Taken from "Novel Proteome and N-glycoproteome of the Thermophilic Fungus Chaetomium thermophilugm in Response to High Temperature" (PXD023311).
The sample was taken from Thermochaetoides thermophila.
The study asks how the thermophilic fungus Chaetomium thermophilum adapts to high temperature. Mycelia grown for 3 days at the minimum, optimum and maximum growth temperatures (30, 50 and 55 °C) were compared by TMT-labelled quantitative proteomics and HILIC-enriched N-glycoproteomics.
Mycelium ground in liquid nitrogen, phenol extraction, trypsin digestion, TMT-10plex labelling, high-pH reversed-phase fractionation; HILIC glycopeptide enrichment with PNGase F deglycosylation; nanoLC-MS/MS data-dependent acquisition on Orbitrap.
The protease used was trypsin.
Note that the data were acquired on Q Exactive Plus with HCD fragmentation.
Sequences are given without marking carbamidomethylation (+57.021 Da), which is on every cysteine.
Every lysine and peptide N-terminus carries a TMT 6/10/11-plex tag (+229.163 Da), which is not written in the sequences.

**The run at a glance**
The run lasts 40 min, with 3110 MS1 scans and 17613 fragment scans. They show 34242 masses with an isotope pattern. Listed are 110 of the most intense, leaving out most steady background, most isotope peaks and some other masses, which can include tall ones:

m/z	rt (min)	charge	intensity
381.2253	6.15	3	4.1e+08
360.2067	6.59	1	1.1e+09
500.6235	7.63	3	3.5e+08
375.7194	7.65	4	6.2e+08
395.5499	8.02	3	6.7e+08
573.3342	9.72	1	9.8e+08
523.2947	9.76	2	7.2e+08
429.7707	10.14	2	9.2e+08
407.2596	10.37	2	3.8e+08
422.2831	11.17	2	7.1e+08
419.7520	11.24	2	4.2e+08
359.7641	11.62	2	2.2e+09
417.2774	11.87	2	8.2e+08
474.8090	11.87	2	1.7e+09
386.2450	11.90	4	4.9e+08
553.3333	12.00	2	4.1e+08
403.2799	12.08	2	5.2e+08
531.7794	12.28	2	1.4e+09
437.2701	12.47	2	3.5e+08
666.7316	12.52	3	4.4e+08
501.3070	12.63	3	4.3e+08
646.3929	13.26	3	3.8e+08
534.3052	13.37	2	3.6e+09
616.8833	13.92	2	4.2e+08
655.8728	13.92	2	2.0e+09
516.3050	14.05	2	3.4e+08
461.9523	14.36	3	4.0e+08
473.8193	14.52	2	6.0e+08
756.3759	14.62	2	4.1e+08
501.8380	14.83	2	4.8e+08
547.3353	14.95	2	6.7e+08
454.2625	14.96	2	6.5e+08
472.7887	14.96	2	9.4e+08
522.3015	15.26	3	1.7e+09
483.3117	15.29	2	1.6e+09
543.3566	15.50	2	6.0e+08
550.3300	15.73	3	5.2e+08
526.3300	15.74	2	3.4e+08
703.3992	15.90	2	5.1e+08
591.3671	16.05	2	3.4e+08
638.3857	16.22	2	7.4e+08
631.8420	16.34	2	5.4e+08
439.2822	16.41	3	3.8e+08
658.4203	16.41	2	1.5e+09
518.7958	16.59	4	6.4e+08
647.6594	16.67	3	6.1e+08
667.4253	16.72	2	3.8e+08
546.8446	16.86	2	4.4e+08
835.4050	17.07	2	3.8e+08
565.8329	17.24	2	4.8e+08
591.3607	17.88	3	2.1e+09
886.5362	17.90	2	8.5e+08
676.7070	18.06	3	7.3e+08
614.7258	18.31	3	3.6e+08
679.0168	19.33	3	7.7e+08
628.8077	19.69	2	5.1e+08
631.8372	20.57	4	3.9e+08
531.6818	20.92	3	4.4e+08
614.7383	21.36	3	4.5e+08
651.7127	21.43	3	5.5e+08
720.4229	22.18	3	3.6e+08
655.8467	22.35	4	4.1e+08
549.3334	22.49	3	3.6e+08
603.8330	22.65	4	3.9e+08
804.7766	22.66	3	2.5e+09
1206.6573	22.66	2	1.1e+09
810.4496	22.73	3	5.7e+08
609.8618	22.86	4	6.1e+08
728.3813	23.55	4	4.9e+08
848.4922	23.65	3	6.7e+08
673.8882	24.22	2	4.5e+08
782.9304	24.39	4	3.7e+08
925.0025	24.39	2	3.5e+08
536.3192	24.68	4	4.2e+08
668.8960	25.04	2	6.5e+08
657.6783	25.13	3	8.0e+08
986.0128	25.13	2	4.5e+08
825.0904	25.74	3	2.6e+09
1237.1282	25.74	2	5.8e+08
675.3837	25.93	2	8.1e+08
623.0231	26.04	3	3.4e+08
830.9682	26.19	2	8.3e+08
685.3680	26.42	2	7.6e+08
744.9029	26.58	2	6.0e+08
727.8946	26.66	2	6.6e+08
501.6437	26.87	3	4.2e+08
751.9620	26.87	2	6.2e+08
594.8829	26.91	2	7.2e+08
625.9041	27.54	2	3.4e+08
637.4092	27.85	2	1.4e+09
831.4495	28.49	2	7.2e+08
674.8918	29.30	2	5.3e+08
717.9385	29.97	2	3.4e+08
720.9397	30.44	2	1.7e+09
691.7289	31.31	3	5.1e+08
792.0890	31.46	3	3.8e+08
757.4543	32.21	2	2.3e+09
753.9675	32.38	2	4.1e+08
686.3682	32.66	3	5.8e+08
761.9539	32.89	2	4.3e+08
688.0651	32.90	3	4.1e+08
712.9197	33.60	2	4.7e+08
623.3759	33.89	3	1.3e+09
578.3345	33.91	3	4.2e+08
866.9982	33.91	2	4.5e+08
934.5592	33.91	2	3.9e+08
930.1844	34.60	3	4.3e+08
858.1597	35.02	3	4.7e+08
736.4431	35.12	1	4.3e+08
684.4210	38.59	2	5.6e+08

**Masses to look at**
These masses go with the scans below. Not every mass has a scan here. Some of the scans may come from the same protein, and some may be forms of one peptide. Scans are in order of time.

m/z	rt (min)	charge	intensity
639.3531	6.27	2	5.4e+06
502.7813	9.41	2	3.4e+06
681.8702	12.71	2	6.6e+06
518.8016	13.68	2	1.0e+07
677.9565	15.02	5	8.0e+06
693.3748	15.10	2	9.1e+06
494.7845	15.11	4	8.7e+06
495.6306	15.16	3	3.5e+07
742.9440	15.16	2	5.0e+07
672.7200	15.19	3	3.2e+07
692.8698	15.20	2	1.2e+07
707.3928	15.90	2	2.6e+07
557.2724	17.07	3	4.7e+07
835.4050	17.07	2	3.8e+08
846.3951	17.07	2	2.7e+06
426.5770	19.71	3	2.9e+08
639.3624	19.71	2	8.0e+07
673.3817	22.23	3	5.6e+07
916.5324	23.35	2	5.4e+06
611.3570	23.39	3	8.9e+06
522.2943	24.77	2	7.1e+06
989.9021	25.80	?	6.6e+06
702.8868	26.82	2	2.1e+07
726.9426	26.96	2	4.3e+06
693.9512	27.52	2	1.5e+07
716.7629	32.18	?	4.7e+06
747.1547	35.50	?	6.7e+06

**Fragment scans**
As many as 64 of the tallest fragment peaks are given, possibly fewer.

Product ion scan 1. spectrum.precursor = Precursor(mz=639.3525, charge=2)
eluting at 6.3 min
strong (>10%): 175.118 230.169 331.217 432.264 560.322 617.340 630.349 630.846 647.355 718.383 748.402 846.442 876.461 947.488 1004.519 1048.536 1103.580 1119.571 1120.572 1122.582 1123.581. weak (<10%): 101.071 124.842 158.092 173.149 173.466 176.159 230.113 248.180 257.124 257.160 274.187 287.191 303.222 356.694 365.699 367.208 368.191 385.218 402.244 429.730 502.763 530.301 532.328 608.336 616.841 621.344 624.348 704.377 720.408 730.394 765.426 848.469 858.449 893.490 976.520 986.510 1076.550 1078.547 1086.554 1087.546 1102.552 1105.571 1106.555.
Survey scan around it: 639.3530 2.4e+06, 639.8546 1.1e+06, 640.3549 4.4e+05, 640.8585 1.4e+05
Best match: TTQSTQQVR (confidence 0.99)
Fragment annotation:
101.071 → immonium Q
158.092 → y1-17
175.118 → y1
230.113 → int TQ
230.169 → intact tag
257.124 → int QQ
257.160 → y2-17
274.187 → y2
303.222 → a1
331.217 → b1
385.218 → y3-17
402.244 → y3
432.264 → b2
530.301 → y4
532.328 → a3
560.322 → b3
630.349 → precursor-18^2+
630.846 → precursor-18^2+ 13C
647.355 → b4
718.383 → y6
720.408 → a5
730.394 → b5-18
748.402 → b5
846.442 → y7
848.469 → a6
858.449 → b6-18
876.461 → b6
947.488 → y8
976.520 → a7
986.510 → b7-18
1004.519 → b7
1086.554 → b8-17
1103.580 → b8

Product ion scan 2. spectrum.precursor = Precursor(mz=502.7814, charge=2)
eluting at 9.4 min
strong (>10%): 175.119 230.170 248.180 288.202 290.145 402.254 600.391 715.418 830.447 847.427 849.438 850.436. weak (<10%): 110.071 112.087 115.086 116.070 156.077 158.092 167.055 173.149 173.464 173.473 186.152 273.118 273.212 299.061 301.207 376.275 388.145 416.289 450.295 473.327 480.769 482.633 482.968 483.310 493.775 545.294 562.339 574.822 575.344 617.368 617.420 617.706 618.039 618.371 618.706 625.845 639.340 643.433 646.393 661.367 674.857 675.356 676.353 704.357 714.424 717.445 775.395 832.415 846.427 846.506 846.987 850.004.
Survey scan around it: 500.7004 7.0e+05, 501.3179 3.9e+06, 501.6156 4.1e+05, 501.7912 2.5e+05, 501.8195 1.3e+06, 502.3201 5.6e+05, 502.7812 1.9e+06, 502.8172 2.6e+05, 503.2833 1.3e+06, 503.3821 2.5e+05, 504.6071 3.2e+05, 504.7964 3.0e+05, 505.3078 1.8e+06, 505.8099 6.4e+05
Best match: ATVVDDR (confidence 0.95)
Fragment annotation:
112.087 → immonium R-17
158.092 → y1-17
175.119 → y1
230.170 → intact tag
273.118 → y2-17
273.212 → a1
290.145 → y2
301.207 → b1
388.145 → y3-17
402.254 → b2
473.327 → a3
483.310 → b3-18
493.775 → precursor-18^2+
600.391 → b4
704.357 → y6
715.418 → b5
830.447 → b6

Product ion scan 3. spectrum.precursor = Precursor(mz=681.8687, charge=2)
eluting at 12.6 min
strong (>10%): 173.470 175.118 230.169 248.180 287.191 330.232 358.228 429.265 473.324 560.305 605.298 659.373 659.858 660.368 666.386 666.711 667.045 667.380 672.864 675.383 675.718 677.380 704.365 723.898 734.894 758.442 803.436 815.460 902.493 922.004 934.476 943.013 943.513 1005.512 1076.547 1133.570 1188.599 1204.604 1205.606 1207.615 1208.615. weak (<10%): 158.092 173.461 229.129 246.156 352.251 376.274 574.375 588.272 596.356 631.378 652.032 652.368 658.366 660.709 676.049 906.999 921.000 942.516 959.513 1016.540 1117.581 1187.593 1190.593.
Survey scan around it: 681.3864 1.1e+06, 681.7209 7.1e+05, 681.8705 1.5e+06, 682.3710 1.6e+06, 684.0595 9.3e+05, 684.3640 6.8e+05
Best match: GAAMVVGSGGTAR (confidence 0.99)
Fragment annotation:
158.092 → y1-17
175.118 → y1
229.129 → y2-17
230.169 → intact tag
246.156 → y2
287.191 → b1
330.232 → a2
358.228 → b2
429.265 → b3
560.305 → b4
588.272 → y7-17
605.298 → y7
631.378 → a5
659.373 → b5
672.864 → precursor-18^2+
704.365 → y8
758.442 → b6
803.436 → y9
815.460 → b7
902.493 → b8
934.476 → y10
959.513 → b9
1005.512 → y11
1016.540 → b10
1076.547 → y12
1117.581 → b11

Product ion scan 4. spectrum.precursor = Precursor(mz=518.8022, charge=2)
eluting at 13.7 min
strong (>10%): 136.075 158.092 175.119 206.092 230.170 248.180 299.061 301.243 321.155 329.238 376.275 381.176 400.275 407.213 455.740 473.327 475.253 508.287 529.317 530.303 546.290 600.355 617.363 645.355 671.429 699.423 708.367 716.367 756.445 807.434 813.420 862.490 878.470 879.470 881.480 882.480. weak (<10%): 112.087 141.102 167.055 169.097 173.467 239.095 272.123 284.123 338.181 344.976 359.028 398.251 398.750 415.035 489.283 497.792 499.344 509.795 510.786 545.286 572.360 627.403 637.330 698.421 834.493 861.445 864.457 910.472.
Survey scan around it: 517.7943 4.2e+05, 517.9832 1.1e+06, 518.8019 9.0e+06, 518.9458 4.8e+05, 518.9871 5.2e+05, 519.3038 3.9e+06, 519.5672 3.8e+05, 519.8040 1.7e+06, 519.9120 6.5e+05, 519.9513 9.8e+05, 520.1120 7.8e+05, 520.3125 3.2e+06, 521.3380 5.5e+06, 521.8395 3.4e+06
Best match: VAEAVYR (confidence 0.99)
Fragment annotation:
112.087 → immonium R-17
136.075 → immonium Y
158.092 → y1-17
175.119 → y1
230.170 → intact tag
272.123 → int AEA
301.243 → a1
321.155 → y2-17
329.238 → b1
338.181 → y2
400.275 → b2
508.287 → y4
509.795 → precursor-18^2+
529.317 → b3
572.360 → a4
600.355 → b4
637.330 → y5
671.429 → a5
699.423 → b5
708.367 → y6
834.493 → a6
862.490 → b6

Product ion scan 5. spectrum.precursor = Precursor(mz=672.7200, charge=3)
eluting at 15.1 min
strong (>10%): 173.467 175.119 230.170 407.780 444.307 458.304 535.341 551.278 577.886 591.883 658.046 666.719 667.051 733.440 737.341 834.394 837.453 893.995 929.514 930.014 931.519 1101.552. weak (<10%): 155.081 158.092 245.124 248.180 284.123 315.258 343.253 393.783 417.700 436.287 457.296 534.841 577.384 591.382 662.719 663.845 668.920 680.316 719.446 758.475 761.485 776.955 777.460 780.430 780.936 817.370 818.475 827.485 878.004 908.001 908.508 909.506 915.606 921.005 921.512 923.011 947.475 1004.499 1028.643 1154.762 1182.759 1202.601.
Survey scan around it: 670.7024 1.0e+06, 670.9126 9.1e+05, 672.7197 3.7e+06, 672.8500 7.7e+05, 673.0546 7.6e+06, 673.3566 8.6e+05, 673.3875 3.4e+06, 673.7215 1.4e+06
Best match: INKTPGLPGESTTSR (confidence 0.99)
Fragment annotation:
155.081 → int PG
158.092 → y1-17
175.119 → y1
230.170 → intact tag
245.124 → y2-17
284.123 → int PGE
315.258 → a1
343.253 → b1
407.780 → b3^2+
417.700 → y8^2+
457.296 → b2
458.304 → b4^2+
535.341 → b6^2+
551.278 → y5
591.883 → b7^2+
666.719 → precursor-18^3+
667.051 → precursor-17^3+
668.920 → b9^2+
680.316 → y6
733.440 → b10^2+
737.341 → y7
776.955 → b11^2+
777.460 → b11^2+ 13C
780.430 → y13^2+
780.936 → y13^2+ 13C
817.370 → y8-17
818.475 → b12-18^2+
827.485 → b12^2+
834.394 → y8
837.453 → y14^2+
878.004 → b13^2+
915.606 → b4
921.512 → b14^2+
947.475 → y9
1004.499 → y10
1101.552 → y11
1154.762 → a7
1182.759 → b7
1202.601 → y12

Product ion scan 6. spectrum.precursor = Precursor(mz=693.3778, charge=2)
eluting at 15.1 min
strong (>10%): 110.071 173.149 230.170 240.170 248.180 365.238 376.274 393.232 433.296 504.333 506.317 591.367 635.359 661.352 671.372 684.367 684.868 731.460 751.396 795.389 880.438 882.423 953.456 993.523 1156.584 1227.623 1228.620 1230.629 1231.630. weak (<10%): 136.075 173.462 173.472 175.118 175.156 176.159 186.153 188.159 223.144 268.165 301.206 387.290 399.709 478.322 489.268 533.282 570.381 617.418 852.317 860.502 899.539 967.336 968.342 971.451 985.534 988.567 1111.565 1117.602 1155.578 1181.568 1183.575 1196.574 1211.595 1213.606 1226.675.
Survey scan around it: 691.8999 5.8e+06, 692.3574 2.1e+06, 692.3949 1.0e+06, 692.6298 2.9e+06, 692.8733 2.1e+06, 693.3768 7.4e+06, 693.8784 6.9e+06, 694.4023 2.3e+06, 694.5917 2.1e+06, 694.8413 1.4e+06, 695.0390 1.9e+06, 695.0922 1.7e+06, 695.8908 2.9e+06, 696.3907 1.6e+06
Best match: no peptide assigned

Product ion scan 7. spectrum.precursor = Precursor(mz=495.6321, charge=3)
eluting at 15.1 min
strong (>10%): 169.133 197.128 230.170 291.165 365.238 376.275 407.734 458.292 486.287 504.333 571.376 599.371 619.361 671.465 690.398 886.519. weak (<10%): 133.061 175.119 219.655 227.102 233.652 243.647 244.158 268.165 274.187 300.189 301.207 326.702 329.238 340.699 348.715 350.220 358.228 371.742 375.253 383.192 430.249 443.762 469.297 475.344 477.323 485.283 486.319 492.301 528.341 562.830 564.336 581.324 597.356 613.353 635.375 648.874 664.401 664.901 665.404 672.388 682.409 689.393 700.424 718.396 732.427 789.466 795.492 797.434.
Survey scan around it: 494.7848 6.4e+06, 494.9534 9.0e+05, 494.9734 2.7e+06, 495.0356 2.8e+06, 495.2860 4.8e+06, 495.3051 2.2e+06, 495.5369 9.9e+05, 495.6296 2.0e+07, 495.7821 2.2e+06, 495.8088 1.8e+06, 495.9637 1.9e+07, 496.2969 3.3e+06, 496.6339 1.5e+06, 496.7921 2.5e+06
Best match: GAQIPVADQK (confidence 0.99)
Fragment annotation:
169.133 → int PV-28
197.128 → int PV
230.170 → intact tag
244.158 → y2-17^2+
268.165 → int PVA
358.228 → b2
376.275 → y1
383.192 → int PVAD
443.762 → y6^2+
458.292 → a3
486.287 → b3
504.333 → y2
564.336 → y8^2+
571.376 → a4
599.371 → b4
619.361 → y3
672.388 → y4-18
690.398 → y4
789.466 → y5
795.492 → b6
886.519 → y6

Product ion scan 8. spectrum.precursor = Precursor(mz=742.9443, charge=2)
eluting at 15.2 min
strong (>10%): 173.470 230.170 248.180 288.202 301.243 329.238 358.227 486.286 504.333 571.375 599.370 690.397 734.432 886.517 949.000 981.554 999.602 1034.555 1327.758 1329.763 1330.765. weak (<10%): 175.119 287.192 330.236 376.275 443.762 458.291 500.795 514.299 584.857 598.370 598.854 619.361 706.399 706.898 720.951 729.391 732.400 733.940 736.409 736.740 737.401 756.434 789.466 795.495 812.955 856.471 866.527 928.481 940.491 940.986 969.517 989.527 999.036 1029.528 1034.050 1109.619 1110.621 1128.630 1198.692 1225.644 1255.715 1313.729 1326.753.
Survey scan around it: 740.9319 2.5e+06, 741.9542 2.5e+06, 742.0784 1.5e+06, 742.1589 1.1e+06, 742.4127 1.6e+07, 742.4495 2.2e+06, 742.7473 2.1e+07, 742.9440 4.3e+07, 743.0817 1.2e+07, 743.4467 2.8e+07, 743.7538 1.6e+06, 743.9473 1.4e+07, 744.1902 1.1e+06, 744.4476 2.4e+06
The same neutral mass as scan 7, at another charge and at about the same time. Recurring here: that scan's b6, y1, y2, y3, y4, y5, y6 and y6^2+.
Best match: GAQIPVADQK (confidence 0.99)
Fragment annotation:
230.170 → intact tag
287.192 → b1
330.236 → a2
358.227 → b2
376.275 → y1
443.762 → y6^2+
458.291 → a3
486.286 → b3
504.333 → y2
571.375 → a4
599.370 → b4
619.361 → y3
690.397 → y4
733.940 → precursor-18^2+
734.432 → precursor-17^2+
789.466 → y5
795.495 → b6
866.527 → b7
886.517 → y6
981.554 → b8
999.602 → y7
1109.619 → b9
1110.621 → b9 13C
1198.692 → y9

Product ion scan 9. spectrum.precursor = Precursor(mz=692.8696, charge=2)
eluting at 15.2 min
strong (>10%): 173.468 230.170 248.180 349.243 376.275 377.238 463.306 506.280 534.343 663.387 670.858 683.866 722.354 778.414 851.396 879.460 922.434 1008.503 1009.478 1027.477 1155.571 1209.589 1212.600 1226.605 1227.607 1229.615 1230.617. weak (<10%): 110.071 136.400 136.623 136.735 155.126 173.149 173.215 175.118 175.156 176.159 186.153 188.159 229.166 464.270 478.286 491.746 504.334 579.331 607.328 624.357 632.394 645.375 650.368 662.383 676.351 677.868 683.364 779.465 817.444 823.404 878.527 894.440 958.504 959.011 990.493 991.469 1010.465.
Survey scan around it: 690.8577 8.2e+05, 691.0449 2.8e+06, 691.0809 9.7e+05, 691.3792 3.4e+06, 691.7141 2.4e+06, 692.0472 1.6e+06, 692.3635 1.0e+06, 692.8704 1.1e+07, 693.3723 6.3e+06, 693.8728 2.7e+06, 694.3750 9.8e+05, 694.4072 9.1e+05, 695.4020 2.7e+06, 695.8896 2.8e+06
Best match: FETDEASK (confidence 0.99)
Fragment annotation:
230.170 → intact tag
349.243 → a1
376.275 → y1
377.238 → b1
463.306 → y2
478.286 → a2
506.280 → b2
534.343 → y3
579.331 → a3
607.328 → b3
645.375 → y4-18
663.387 → y4
683.866 → precursor-18^2+
722.354 → b4
778.414 → y5
823.404 → a5
851.396 → b5
879.460 → y6
894.440 → a6
922.434 → b6
990.493 → y7-18
1008.503 → y7

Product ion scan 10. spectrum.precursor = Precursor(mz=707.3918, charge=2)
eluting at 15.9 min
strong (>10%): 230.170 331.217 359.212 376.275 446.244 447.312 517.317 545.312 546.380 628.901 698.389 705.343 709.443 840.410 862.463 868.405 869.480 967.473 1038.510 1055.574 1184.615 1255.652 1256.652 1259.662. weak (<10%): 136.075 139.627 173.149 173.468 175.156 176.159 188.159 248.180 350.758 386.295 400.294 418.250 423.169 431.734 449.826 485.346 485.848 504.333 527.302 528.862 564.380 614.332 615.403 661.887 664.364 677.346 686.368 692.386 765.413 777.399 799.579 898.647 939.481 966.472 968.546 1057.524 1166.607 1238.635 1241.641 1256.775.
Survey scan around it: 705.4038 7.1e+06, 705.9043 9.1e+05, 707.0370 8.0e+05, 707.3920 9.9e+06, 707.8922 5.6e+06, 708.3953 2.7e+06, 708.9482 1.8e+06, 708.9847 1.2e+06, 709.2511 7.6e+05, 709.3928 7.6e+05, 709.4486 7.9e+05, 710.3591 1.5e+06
Best match: ESVCYVAK (confidence 0.99)
Fragment annotation:
136.075 → immonium Y
230.170 → intact tag
331.217 → a1
359.212 → b1
376.275 → y1
418.250 → a2
423.169 → int VCY
446.244 → b2
447.312 → y2
517.317 → a3
527.302 → b3-18
545.312 → b3
546.380 → y3
677.346 → a4
698.389 → precursor-18^2+
705.343 → b4
709.443 → y4
840.410 → a5
868.405 → b5
869.480 → y5
939.481 → a6
967.473 → b6
968.546 → y6
1038.510 → b7
1055.574 → y7

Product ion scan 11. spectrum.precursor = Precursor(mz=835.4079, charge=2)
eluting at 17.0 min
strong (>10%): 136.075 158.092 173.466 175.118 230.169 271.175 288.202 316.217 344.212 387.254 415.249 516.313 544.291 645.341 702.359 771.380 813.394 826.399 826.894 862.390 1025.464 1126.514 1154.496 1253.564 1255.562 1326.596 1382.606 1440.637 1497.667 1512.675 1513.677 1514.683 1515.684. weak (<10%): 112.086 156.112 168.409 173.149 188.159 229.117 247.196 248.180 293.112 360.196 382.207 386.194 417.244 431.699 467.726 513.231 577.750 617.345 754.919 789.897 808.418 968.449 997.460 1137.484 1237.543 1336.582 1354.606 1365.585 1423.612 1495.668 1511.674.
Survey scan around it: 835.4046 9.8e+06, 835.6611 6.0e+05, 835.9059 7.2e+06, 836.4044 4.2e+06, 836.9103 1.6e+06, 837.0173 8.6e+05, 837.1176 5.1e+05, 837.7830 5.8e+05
Best match: NAETGCYEVEIR (confidence 0.99)
Fragment annotation:
112.086 → immonium R-17
136.075 → immonium Y
158.092 → y1-17
175.118 → y1
229.117 → int EV
230.169 → intact tag
271.175 → y2-17
288.202 → y2
293.112 → int YE
316.217 → a1
344.212 → b1
387.254 → a2
415.249 → b2
417.244 → y3
516.313 → y4
544.291 → b3
617.345 → a4
645.341 → b4
702.359 → b5
808.418 → y6
826.399 → precursor-18^2+
826.894 → precursor-17^2+
862.390 → b6
968.449 → y7
1126.514 → y9
1154.496 → b8
1237.543 → y10-18
1253.564 → b9
1255.562 → y10
1326.596 → y11
1354.606 → a10
1365.585 → b10-17
1382.606 → b10

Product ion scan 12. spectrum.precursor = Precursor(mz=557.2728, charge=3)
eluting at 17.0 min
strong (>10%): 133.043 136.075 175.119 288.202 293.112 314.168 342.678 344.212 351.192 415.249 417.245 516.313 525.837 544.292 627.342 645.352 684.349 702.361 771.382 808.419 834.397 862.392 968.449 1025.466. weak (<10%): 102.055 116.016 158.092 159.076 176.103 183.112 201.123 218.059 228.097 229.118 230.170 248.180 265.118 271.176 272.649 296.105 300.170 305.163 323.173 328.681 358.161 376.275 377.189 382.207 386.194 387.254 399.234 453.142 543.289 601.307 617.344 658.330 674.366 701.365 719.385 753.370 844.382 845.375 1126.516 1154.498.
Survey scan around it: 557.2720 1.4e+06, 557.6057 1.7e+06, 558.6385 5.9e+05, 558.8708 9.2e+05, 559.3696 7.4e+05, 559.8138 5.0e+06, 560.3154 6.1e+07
Same neutral mass as scan 11, in a different charge state and at about the same time. Shared peaks include scan 11's b8, y1, y2, y3, y4, y6, y7 and y9.
Best match: NAETGCYEVEIR (confidence 0.99)
Fragment annotation:
102.055 → immonium E
133.043 → immonium C(cam)
136.075 → immonium Y
158.092 → y1-17
159.076 → int TG
175.119 → y1
201.123 → int EV-28
218.059 → int GC
229.118 → int EV
230.170 → intact tag
265.118 → int YE-28
271.176 → y2-17
288.202 → y2
293.112 → int YE
344.212 → b1
358.161 → int EVE
387.254 → a2
399.234 → y3-18
415.249 → b2
417.245 → y3
453.142 → int CYE
516.313 → y4
544.292 → b3
674.366 → a5
684.349 → b5-18
702.361 → b5
808.419 → y6
834.397 → a6
844.382 → b6-18
862.392 → b6
968.449 → y7
1126.516 → y9
1154.498 → b8

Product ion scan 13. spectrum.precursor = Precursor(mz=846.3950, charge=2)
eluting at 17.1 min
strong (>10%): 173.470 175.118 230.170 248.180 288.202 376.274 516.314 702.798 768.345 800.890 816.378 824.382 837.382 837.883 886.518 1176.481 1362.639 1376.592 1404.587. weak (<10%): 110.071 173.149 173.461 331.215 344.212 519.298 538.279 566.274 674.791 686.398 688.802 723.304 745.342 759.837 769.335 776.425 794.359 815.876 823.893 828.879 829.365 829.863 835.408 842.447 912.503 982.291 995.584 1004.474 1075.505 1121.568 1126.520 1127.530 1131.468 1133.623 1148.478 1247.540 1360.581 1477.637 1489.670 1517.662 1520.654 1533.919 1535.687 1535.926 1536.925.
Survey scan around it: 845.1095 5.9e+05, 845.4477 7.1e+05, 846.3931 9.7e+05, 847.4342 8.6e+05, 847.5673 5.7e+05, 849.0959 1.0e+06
Best match: NAETGCYEVEIR, carrying a sodium ion in place of a proton (+21.982 Da) at an undetermined site (confidence 0.30); else anything else (confidence 0.70)
Fragment annotation:
175.118 → y1
230.170 → intact tag
288.202 → y2
344.212 → b1
516.314 → y4
538.279 → a3
566.274 → b3
674.791 → y11^2+
837.382 → precursor-18^2+
837.883 → precursor-17^2+
1126.520 → y9
1127.530 → y9 13C
1148.478 → a8
1176.481 → b8
1376.592 → a10
1404.587 → b10
1489.670 → a11
1517.662 → b11

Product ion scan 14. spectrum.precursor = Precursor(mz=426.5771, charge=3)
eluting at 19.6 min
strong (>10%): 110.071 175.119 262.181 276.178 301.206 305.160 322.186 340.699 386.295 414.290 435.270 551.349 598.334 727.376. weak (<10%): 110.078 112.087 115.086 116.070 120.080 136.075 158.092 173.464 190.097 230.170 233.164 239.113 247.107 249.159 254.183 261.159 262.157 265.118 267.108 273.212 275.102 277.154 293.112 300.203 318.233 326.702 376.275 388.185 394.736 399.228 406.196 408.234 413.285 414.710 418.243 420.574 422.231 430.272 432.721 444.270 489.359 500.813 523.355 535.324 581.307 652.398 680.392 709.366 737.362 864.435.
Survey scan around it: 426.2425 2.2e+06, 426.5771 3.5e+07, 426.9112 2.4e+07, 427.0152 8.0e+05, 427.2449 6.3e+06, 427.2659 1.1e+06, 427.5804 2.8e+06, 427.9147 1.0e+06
Best match: AIHEYLFR (confidence 0.99)
Fragment annotation:
110.071 → immonium H
112.087 → immonium R-17
120.080 → immonium F
136.075 → immonium Y
158.092 → y1-17
175.119 → y1
230.170 → intact tag
233.164 → int LF-28
239.113 → int HE-28
249.159 → int YL-28
261.159 → int LF
265.118 → int EY-28
267.108 → int HE
273.212 → a1
275.102 → int EY-18
276.178 → b3^2+
277.154 → int YL
293.112 → int EY
301.206 → b1
305.160 → y2-17
322.186 → y2
340.699 → b4^2+
386.295 → a2
388.185 → int EYL-18
406.196 → int EYL
414.290 → b2
418.243 → y3-17
420.574 → precursor-18^3+
422.231 → b5^2+
432.721 → y6^2+
435.270 → y3
523.355 → a3
551.349 → b3
581.307 → y4-17
598.334 → y4
652.398 → a4
680.392 → b4
709.366 → y5-18
727.376 → y5
864.435 → y6

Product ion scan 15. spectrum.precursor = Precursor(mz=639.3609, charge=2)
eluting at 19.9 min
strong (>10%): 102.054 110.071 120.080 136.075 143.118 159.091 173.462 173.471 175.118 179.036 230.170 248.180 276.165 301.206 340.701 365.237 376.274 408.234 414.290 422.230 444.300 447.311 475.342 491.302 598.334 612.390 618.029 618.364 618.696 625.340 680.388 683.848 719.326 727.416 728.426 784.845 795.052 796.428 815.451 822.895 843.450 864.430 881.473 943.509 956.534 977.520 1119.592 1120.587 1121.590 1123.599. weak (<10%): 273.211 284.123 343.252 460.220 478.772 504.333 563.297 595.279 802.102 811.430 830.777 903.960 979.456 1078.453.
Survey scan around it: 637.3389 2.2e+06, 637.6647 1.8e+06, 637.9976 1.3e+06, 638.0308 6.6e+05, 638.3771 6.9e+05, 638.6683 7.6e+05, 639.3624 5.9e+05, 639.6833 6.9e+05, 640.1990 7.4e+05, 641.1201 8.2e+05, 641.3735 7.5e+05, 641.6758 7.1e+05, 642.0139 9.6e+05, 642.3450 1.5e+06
Same neutral mass as scan 14, in a different charge state and at about the same time. The peaks in common include that scan's b1, b2, b4, b4^2+, b5^2+, y1, y4 and y6.
Best match: AIHEYLFR (confidence 0.98)
Fragment annotation:
102.054 → immonium E
110.071 → immonium H
120.080 → immonium F
136.075 → immonium Y
175.118 → y1
230.170 → intact tag
273.211 → a1
301.206 → b1
340.701 → b4^2+
414.290 → b2
422.230 → b5^2+
478.772 → b6^2+
598.334 → y4
680.388 → b4
843.450 → b5
864.430 → y6
956.534 → b6
977.520 → y7

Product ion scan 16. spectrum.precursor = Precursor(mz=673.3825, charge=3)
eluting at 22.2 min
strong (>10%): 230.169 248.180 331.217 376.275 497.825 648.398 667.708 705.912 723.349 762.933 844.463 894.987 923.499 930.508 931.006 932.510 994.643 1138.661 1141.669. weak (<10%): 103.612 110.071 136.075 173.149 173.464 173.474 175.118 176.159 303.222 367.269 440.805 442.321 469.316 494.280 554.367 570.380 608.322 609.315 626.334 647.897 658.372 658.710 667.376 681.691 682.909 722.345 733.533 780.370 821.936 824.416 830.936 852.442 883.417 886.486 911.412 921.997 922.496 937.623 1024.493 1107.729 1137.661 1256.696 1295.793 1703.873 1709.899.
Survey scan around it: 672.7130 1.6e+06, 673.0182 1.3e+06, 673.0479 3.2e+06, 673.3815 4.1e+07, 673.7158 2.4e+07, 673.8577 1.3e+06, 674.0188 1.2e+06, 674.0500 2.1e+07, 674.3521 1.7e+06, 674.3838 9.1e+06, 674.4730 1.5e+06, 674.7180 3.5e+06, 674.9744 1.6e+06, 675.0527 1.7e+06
Best match: TYNN(+0.98)GMLGGFKK (confidence 0.99)
Fragment annotation:
136.075 → immonium Y
230.169 → intact tag
303.222 → a1
331.217 → b1
367.269 → y2^2+
376.275 → y1
440.805 → y3^2+
469.316 → y4^2+
494.280 → b2
497.825 → y5^2+
554.367 → y6^2+
608.322 → b3
648.398 → y8^2+
667.376 → precursor-18^3+
667.708 → precursor-17^3+
705.912 → y9^2+
723.349 → b4
733.533 → y2
762.933 → y10^2+
780.370 → b5
821.936 → b11^2+
844.463 → y11^2+
883.417 → a6
911.412 → b6
937.623 → y4
994.643 → y5
1024.493 → b7
1107.729 → y6
1295.793 → y8

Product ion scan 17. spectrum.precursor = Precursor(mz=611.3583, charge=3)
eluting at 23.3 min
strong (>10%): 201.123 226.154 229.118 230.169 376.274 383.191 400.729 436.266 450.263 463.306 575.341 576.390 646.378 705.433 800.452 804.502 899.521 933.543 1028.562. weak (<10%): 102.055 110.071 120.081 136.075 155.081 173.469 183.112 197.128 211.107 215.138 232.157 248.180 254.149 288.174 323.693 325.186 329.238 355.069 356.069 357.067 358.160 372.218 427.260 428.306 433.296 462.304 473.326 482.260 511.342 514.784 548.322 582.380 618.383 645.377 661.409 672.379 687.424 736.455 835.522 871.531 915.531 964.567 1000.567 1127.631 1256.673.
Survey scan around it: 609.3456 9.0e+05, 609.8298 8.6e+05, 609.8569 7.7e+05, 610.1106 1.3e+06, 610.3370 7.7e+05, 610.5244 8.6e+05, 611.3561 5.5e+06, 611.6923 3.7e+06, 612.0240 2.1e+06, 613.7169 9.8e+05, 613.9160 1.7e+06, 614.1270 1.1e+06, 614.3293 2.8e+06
Best match: VVM(+15.99)APGVEVEISK (confidence 0.99)
Fragment annotation:
102.055 → immonium E
155.081 → int PG
183.112 → int IS-18
201.123 → int IS
211.107 → int VE-18
229.118 → int VE
230.169 → intact tag
232.157 → y2^2+
254.149 → int PGV
325.186 → int APGV
329.238 → b1
358.160 → int EVE
376.274 → y1
383.191 → int PGVE
428.306 → b2
463.306 → y2
482.260 → int PGVEV
511.342 → b3-64
575.341 → b3
576.390 → y3
582.380 → b4-64
618.383 → a4
646.378 → b4
687.424 → y4-18
705.433 → y4
736.455 → b6-64
800.452 → b6
804.502 → y5
835.522 → b7-64
871.531 → a7
899.521 → b7
915.531 → y6-18
933.543 → y6
964.567 → b8-64
1000.567 → a8
1028.562 → b8
1127.631 → b9
1256.673 → b10

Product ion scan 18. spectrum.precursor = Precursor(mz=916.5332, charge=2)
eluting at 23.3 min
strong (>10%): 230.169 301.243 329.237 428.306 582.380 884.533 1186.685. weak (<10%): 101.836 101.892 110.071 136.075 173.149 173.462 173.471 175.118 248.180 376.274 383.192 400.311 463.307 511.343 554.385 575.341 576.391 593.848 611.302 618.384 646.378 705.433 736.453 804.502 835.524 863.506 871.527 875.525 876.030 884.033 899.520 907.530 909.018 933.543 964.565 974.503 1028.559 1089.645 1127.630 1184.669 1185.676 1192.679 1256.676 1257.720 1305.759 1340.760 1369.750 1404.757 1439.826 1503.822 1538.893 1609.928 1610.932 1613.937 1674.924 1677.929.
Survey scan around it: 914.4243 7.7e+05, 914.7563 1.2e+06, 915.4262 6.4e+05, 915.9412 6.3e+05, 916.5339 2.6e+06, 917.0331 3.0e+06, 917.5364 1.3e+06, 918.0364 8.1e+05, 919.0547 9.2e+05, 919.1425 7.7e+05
Same neutral mass as scan 17, in a different charge state and at about the same time. Shared peaks include that scan's b9, b10, y1, y2, y3, y4, y5 and y6.
Best match: VVM(+15.99)APGVEVEISK (confidence 0.99)
Fragment annotation:
230.169 → intact tag
301.243 → a1
329.237 → b1
376.274 → y1
383.192 → int PGVE
400.311 → a2
428.306 → b2
463.307 → y2
511.343 → b3-64
575.341 → b3
576.391 → y3
582.380 → b4-64
593.848 → y9^2+
611.302 → int PGVEVE
618.384 → a4
646.378 → b4
705.433 → y4
736.453 → b6-64
804.502 → y5
835.524 → b7-64
871.527 → a7
884.533 → precursor-64^2+
899.520 → b7
907.530 → precursor-18^2+
933.543 → y6
964.565 → b8-64
1028.559 → b8
1127.630 → b9
1186.685 → y9
1192.679 → b10-64
1256.676 → b10
1257.720 → y10
1305.759 → b11-64
1340.760 → y11-64
1369.750 → b11
1404.757 → y11
1439.826 → y12-64
1503.822 → y12

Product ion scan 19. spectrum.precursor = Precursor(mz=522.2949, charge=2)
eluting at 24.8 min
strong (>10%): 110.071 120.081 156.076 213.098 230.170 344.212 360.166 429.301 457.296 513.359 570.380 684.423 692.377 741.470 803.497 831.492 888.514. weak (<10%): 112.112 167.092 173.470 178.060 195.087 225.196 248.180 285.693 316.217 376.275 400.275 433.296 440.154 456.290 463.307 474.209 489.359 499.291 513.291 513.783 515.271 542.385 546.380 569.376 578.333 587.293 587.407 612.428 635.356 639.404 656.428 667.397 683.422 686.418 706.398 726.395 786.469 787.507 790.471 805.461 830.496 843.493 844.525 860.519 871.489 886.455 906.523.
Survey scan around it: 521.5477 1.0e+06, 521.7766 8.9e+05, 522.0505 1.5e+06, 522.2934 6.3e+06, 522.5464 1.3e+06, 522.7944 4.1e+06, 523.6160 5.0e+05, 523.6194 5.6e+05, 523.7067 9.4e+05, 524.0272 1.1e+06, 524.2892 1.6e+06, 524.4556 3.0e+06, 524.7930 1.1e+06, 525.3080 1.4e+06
Best match: NLLNFGH (confidence 0.99)
Fragment annotation:
110.071 → immonium H
120.081 → immonium F
156.076 → y1
195.087 → y2-18
213.098 → y2
230.170 → intact tag
316.217 → a1
344.212 → b1
360.166 → y3
429.301 → a2
457.296 → b2
474.209 → y4
513.291 → precursor-18^2+
513.783 → precursor-17^2+
542.385 → a3
570.380 → b3
587.293 → y5
656.428 → a4
667.397 → b4-17
684.423 → b4
803.497 → a5
831.492 → b5
860.519 → a6
871.489 → b6-17
888.514 → b6

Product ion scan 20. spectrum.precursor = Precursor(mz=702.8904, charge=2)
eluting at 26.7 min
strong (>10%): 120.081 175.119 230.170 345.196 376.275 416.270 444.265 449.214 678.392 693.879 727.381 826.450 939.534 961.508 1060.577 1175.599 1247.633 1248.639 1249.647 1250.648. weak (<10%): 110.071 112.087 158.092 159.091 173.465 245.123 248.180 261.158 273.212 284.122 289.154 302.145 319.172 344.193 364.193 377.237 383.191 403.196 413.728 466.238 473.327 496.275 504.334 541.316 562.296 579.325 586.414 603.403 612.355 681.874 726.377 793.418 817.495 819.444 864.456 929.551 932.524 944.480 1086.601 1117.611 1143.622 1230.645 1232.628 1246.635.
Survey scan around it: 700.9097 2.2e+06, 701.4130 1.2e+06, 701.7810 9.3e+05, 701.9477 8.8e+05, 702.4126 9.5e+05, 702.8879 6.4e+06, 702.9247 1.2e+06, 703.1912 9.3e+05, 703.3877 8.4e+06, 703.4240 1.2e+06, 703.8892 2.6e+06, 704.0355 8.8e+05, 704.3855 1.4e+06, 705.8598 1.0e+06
Best match: DVPADVLFGSR (confidence 0.90)
Fragment annotation:
112.087 → immonium R-17
120.081 → immonium F
158.092 → y1-17
175.119 → y1
230.170 → intact tag
245.123 → y2-17
261.158 → int LF
284.122 → int PAD
302.145 → y3-17
319.172 → y3
345.196 → b1
383.191 → int VPAD
416.270 → a2
444.265 → b2
449.214 → y4-17
466.238 → y4
496.275 → int PADVL
541.316 → b3
562.296 → y5-17
579.325 → y5
612.355 → b4
678.392 → y6
693.879 → precursor-18^2+
727.381 → b5
793.418 → y7
826.450 → b6
864.456 → y8
939.534 → b7
944.480 → y9-17
961.508 → y9
1060.577 → y10
1086.601 → b8
1143.622 → b9
1230.645 → b10

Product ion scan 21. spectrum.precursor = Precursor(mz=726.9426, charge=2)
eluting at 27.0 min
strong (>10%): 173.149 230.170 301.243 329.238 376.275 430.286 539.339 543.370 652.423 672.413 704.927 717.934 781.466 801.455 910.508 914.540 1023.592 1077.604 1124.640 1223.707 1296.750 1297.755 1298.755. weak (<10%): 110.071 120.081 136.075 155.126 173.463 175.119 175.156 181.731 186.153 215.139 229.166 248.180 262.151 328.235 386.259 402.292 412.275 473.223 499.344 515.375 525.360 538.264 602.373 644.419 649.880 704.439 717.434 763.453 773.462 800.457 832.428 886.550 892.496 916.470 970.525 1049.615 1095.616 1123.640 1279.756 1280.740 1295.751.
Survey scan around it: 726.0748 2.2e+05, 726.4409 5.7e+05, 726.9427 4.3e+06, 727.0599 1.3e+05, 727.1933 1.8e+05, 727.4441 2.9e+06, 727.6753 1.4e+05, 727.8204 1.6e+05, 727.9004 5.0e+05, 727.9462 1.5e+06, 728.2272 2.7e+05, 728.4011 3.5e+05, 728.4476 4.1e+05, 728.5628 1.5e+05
Best match: VTLEELYK (confidence 0.90)
Fragment annotation:
136.075 → immonium Y
215.139 → int TL
230.170 → intact tag
301.243 → a1
329.238 → b1
376.275 → y1
402.292 → a2
412.275 → b2-18
430.286 → b2
473.223 → int TLEE
515.375 → a3
525.360 → b3-18
539.339 → y2
543.370 → b3
644.419 → a4
652.423 → y3
672.413 → b4
717.934 → precursor-18^2+
763.453 → y4-18
773.462 → a5
781.466 → y4
801.455 → b5
886.550 → a6
892.496 → y5-18
910.508 → y5
914.540 → b6
1023.592 → y6
1049.615 → a7
1077.604 → b7
1124.640 → y7

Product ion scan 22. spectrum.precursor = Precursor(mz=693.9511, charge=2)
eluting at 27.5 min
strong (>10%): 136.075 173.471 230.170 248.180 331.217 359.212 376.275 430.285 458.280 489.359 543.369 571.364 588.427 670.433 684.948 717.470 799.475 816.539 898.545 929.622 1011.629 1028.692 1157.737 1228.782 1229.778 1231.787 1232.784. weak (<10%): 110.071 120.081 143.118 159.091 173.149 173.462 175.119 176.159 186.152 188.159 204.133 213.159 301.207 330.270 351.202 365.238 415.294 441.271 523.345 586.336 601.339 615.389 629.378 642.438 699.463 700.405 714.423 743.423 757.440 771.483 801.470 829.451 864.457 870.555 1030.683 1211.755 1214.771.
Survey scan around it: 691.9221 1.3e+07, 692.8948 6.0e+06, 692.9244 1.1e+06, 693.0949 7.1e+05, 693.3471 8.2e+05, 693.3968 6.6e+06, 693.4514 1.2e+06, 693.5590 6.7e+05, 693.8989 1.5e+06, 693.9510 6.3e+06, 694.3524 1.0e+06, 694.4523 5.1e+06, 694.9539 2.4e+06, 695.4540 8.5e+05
Best match: EVIVEVLK (confidence 0.99)
Fragment annotation:
213.159 → int VI
230.170 → intact tag
331.217 → a1
359.212 → b1
376.275 → y1
430.285 → a2
441.271 → int VIVE
458.280 → b2
489.359 → y2
543.369 → a3
571.364 → b3
588.427 → y3
642.438 → a4
670.433 → b4
684.948 → precursor-18^2+
699.463 → y4-18
717.470 → y4
771.483 → a5
799.475 → b5
816.539 → y5
870.555 → a6
898.545 → b6
929.622 → y6
1011.629 → b7
1028.692 → y7

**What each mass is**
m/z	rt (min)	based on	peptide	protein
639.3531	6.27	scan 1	TTQSTQQVR	Pentafunctional AROM polypeptide (G0S061)
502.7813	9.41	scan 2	ATVVDDR	Pentafunctional AROM polypeptide (G0S061)
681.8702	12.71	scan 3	GAAMVVGSGGTAR	Pentafunctional AROM polypeptide (G0S061)
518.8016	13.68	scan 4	VAEAVYR	Putative mitochondrial phosphate carrier protein (G0RY88)
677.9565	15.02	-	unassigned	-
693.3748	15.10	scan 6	unassigned	-
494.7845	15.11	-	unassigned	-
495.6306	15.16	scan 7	GAQIPVADQK	Dolichyl-phosphate-mannose--protein mannosyltransferase (G0S0X1)
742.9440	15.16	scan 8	GAQIPVADQK	Dolichyl-phosphate-mannose--protein mannosyltransferase (G0S0X1)
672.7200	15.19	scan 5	INKTPGLPGESTTSR	Putative mitochondrial phosphate carrier protein (G0RY88)
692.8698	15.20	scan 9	FETDEASK	Pentafunctional AROM polypeptide (G0S061)
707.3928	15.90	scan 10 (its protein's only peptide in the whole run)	ESVCYVAK	Centractin (G0SE70) (rests on one peptide)
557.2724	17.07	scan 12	NAETGCYEVEIR	60S ribosomal protein l9-like protein (G0S0E5)
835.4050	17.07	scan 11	NAETGCYEVEIR	60S ribosomal protein l9-like protein (G0S0E5)
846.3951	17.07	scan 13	NAETGCYEVEIR with a sodium ion in place of a proton (+21.982 Da); the site is not settled (only a guess)	60S ribosomal protein l9-like protein (G0S0E5), if the peptide is right
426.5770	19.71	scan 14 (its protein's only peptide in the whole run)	AIHEYLFR	40S ribosomal protein s10-like protein (G0RZD8) (rests on one peptide)
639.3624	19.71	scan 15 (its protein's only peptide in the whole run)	AIHEYLFR	40S ribosomal protein s10-like protein (G0RZD8) (rests on one peptide)
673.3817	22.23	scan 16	TYNN(+0.98)GMLGGFKK	Putative mitochondrial phosphate carrier protein (G0RY88)
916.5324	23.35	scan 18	VVM(+15.99)APGVEVEISK	60S ribosomal protein l9-like protein (G0S0E5)
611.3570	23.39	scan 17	VVM(+15.99)APGVEVEISK	60S ribosomal protein l9-like protein (G0S0E5)
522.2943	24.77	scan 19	NLLNFGH	Pentafunctional AROM polypeptide (G0S061)
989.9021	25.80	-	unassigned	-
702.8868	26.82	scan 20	DVPADVLFGSR	Dolichyl-phosphate-mannose--protein mannosyltransferase (G0S0X1)
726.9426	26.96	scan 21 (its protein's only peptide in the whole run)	VTLEELYK	Uncharacterized protein (G0S6V3) (rests on one peptide)
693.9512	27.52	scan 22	EVIVEVLK	Pentafunctional AROM polypeptide (G0S061)
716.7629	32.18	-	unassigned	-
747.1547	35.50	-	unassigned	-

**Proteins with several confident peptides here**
- Scans 1, 2, 3, 9, 19 and 22: 6 peptides of Pentafunctional AROM polypeptide (CTHT_0008860, G0S061, Chaetomium thermophilum). These scans cover residues 272-278, 386-392, 856-864, 1325-1332, 1420-1432 and 1501-1508 of its 1581 residues.
- Scans 4, 5 and 16: 3 peptides of Putative mitochondrial phosphate carrier protein (CTHT_0005820, G0RY88, Chaetomium thermophilum). These scans cover residues 49-60, 192-198 and 239-253 of its 293 residues.
- Scans 7, 8 and 20: 2 peptides of Dolichyl-phosphate-mannose--protein mannosyltransferase (CTHT_0011540, G0S0X1, Chaetomium thermophilum). These scans cover residues 335-345 and 802-811 of its 959 residues.
- Scans 11, 12, 17 and 18: 2 peptides of 60S ribosomal protein l9-like protein (CTHT_0009740, G0S0E5, Chaetomium thermophilum). These scans cover residues 143-154 and 165-177 of its 229 residues. Scan 13 may belong here too.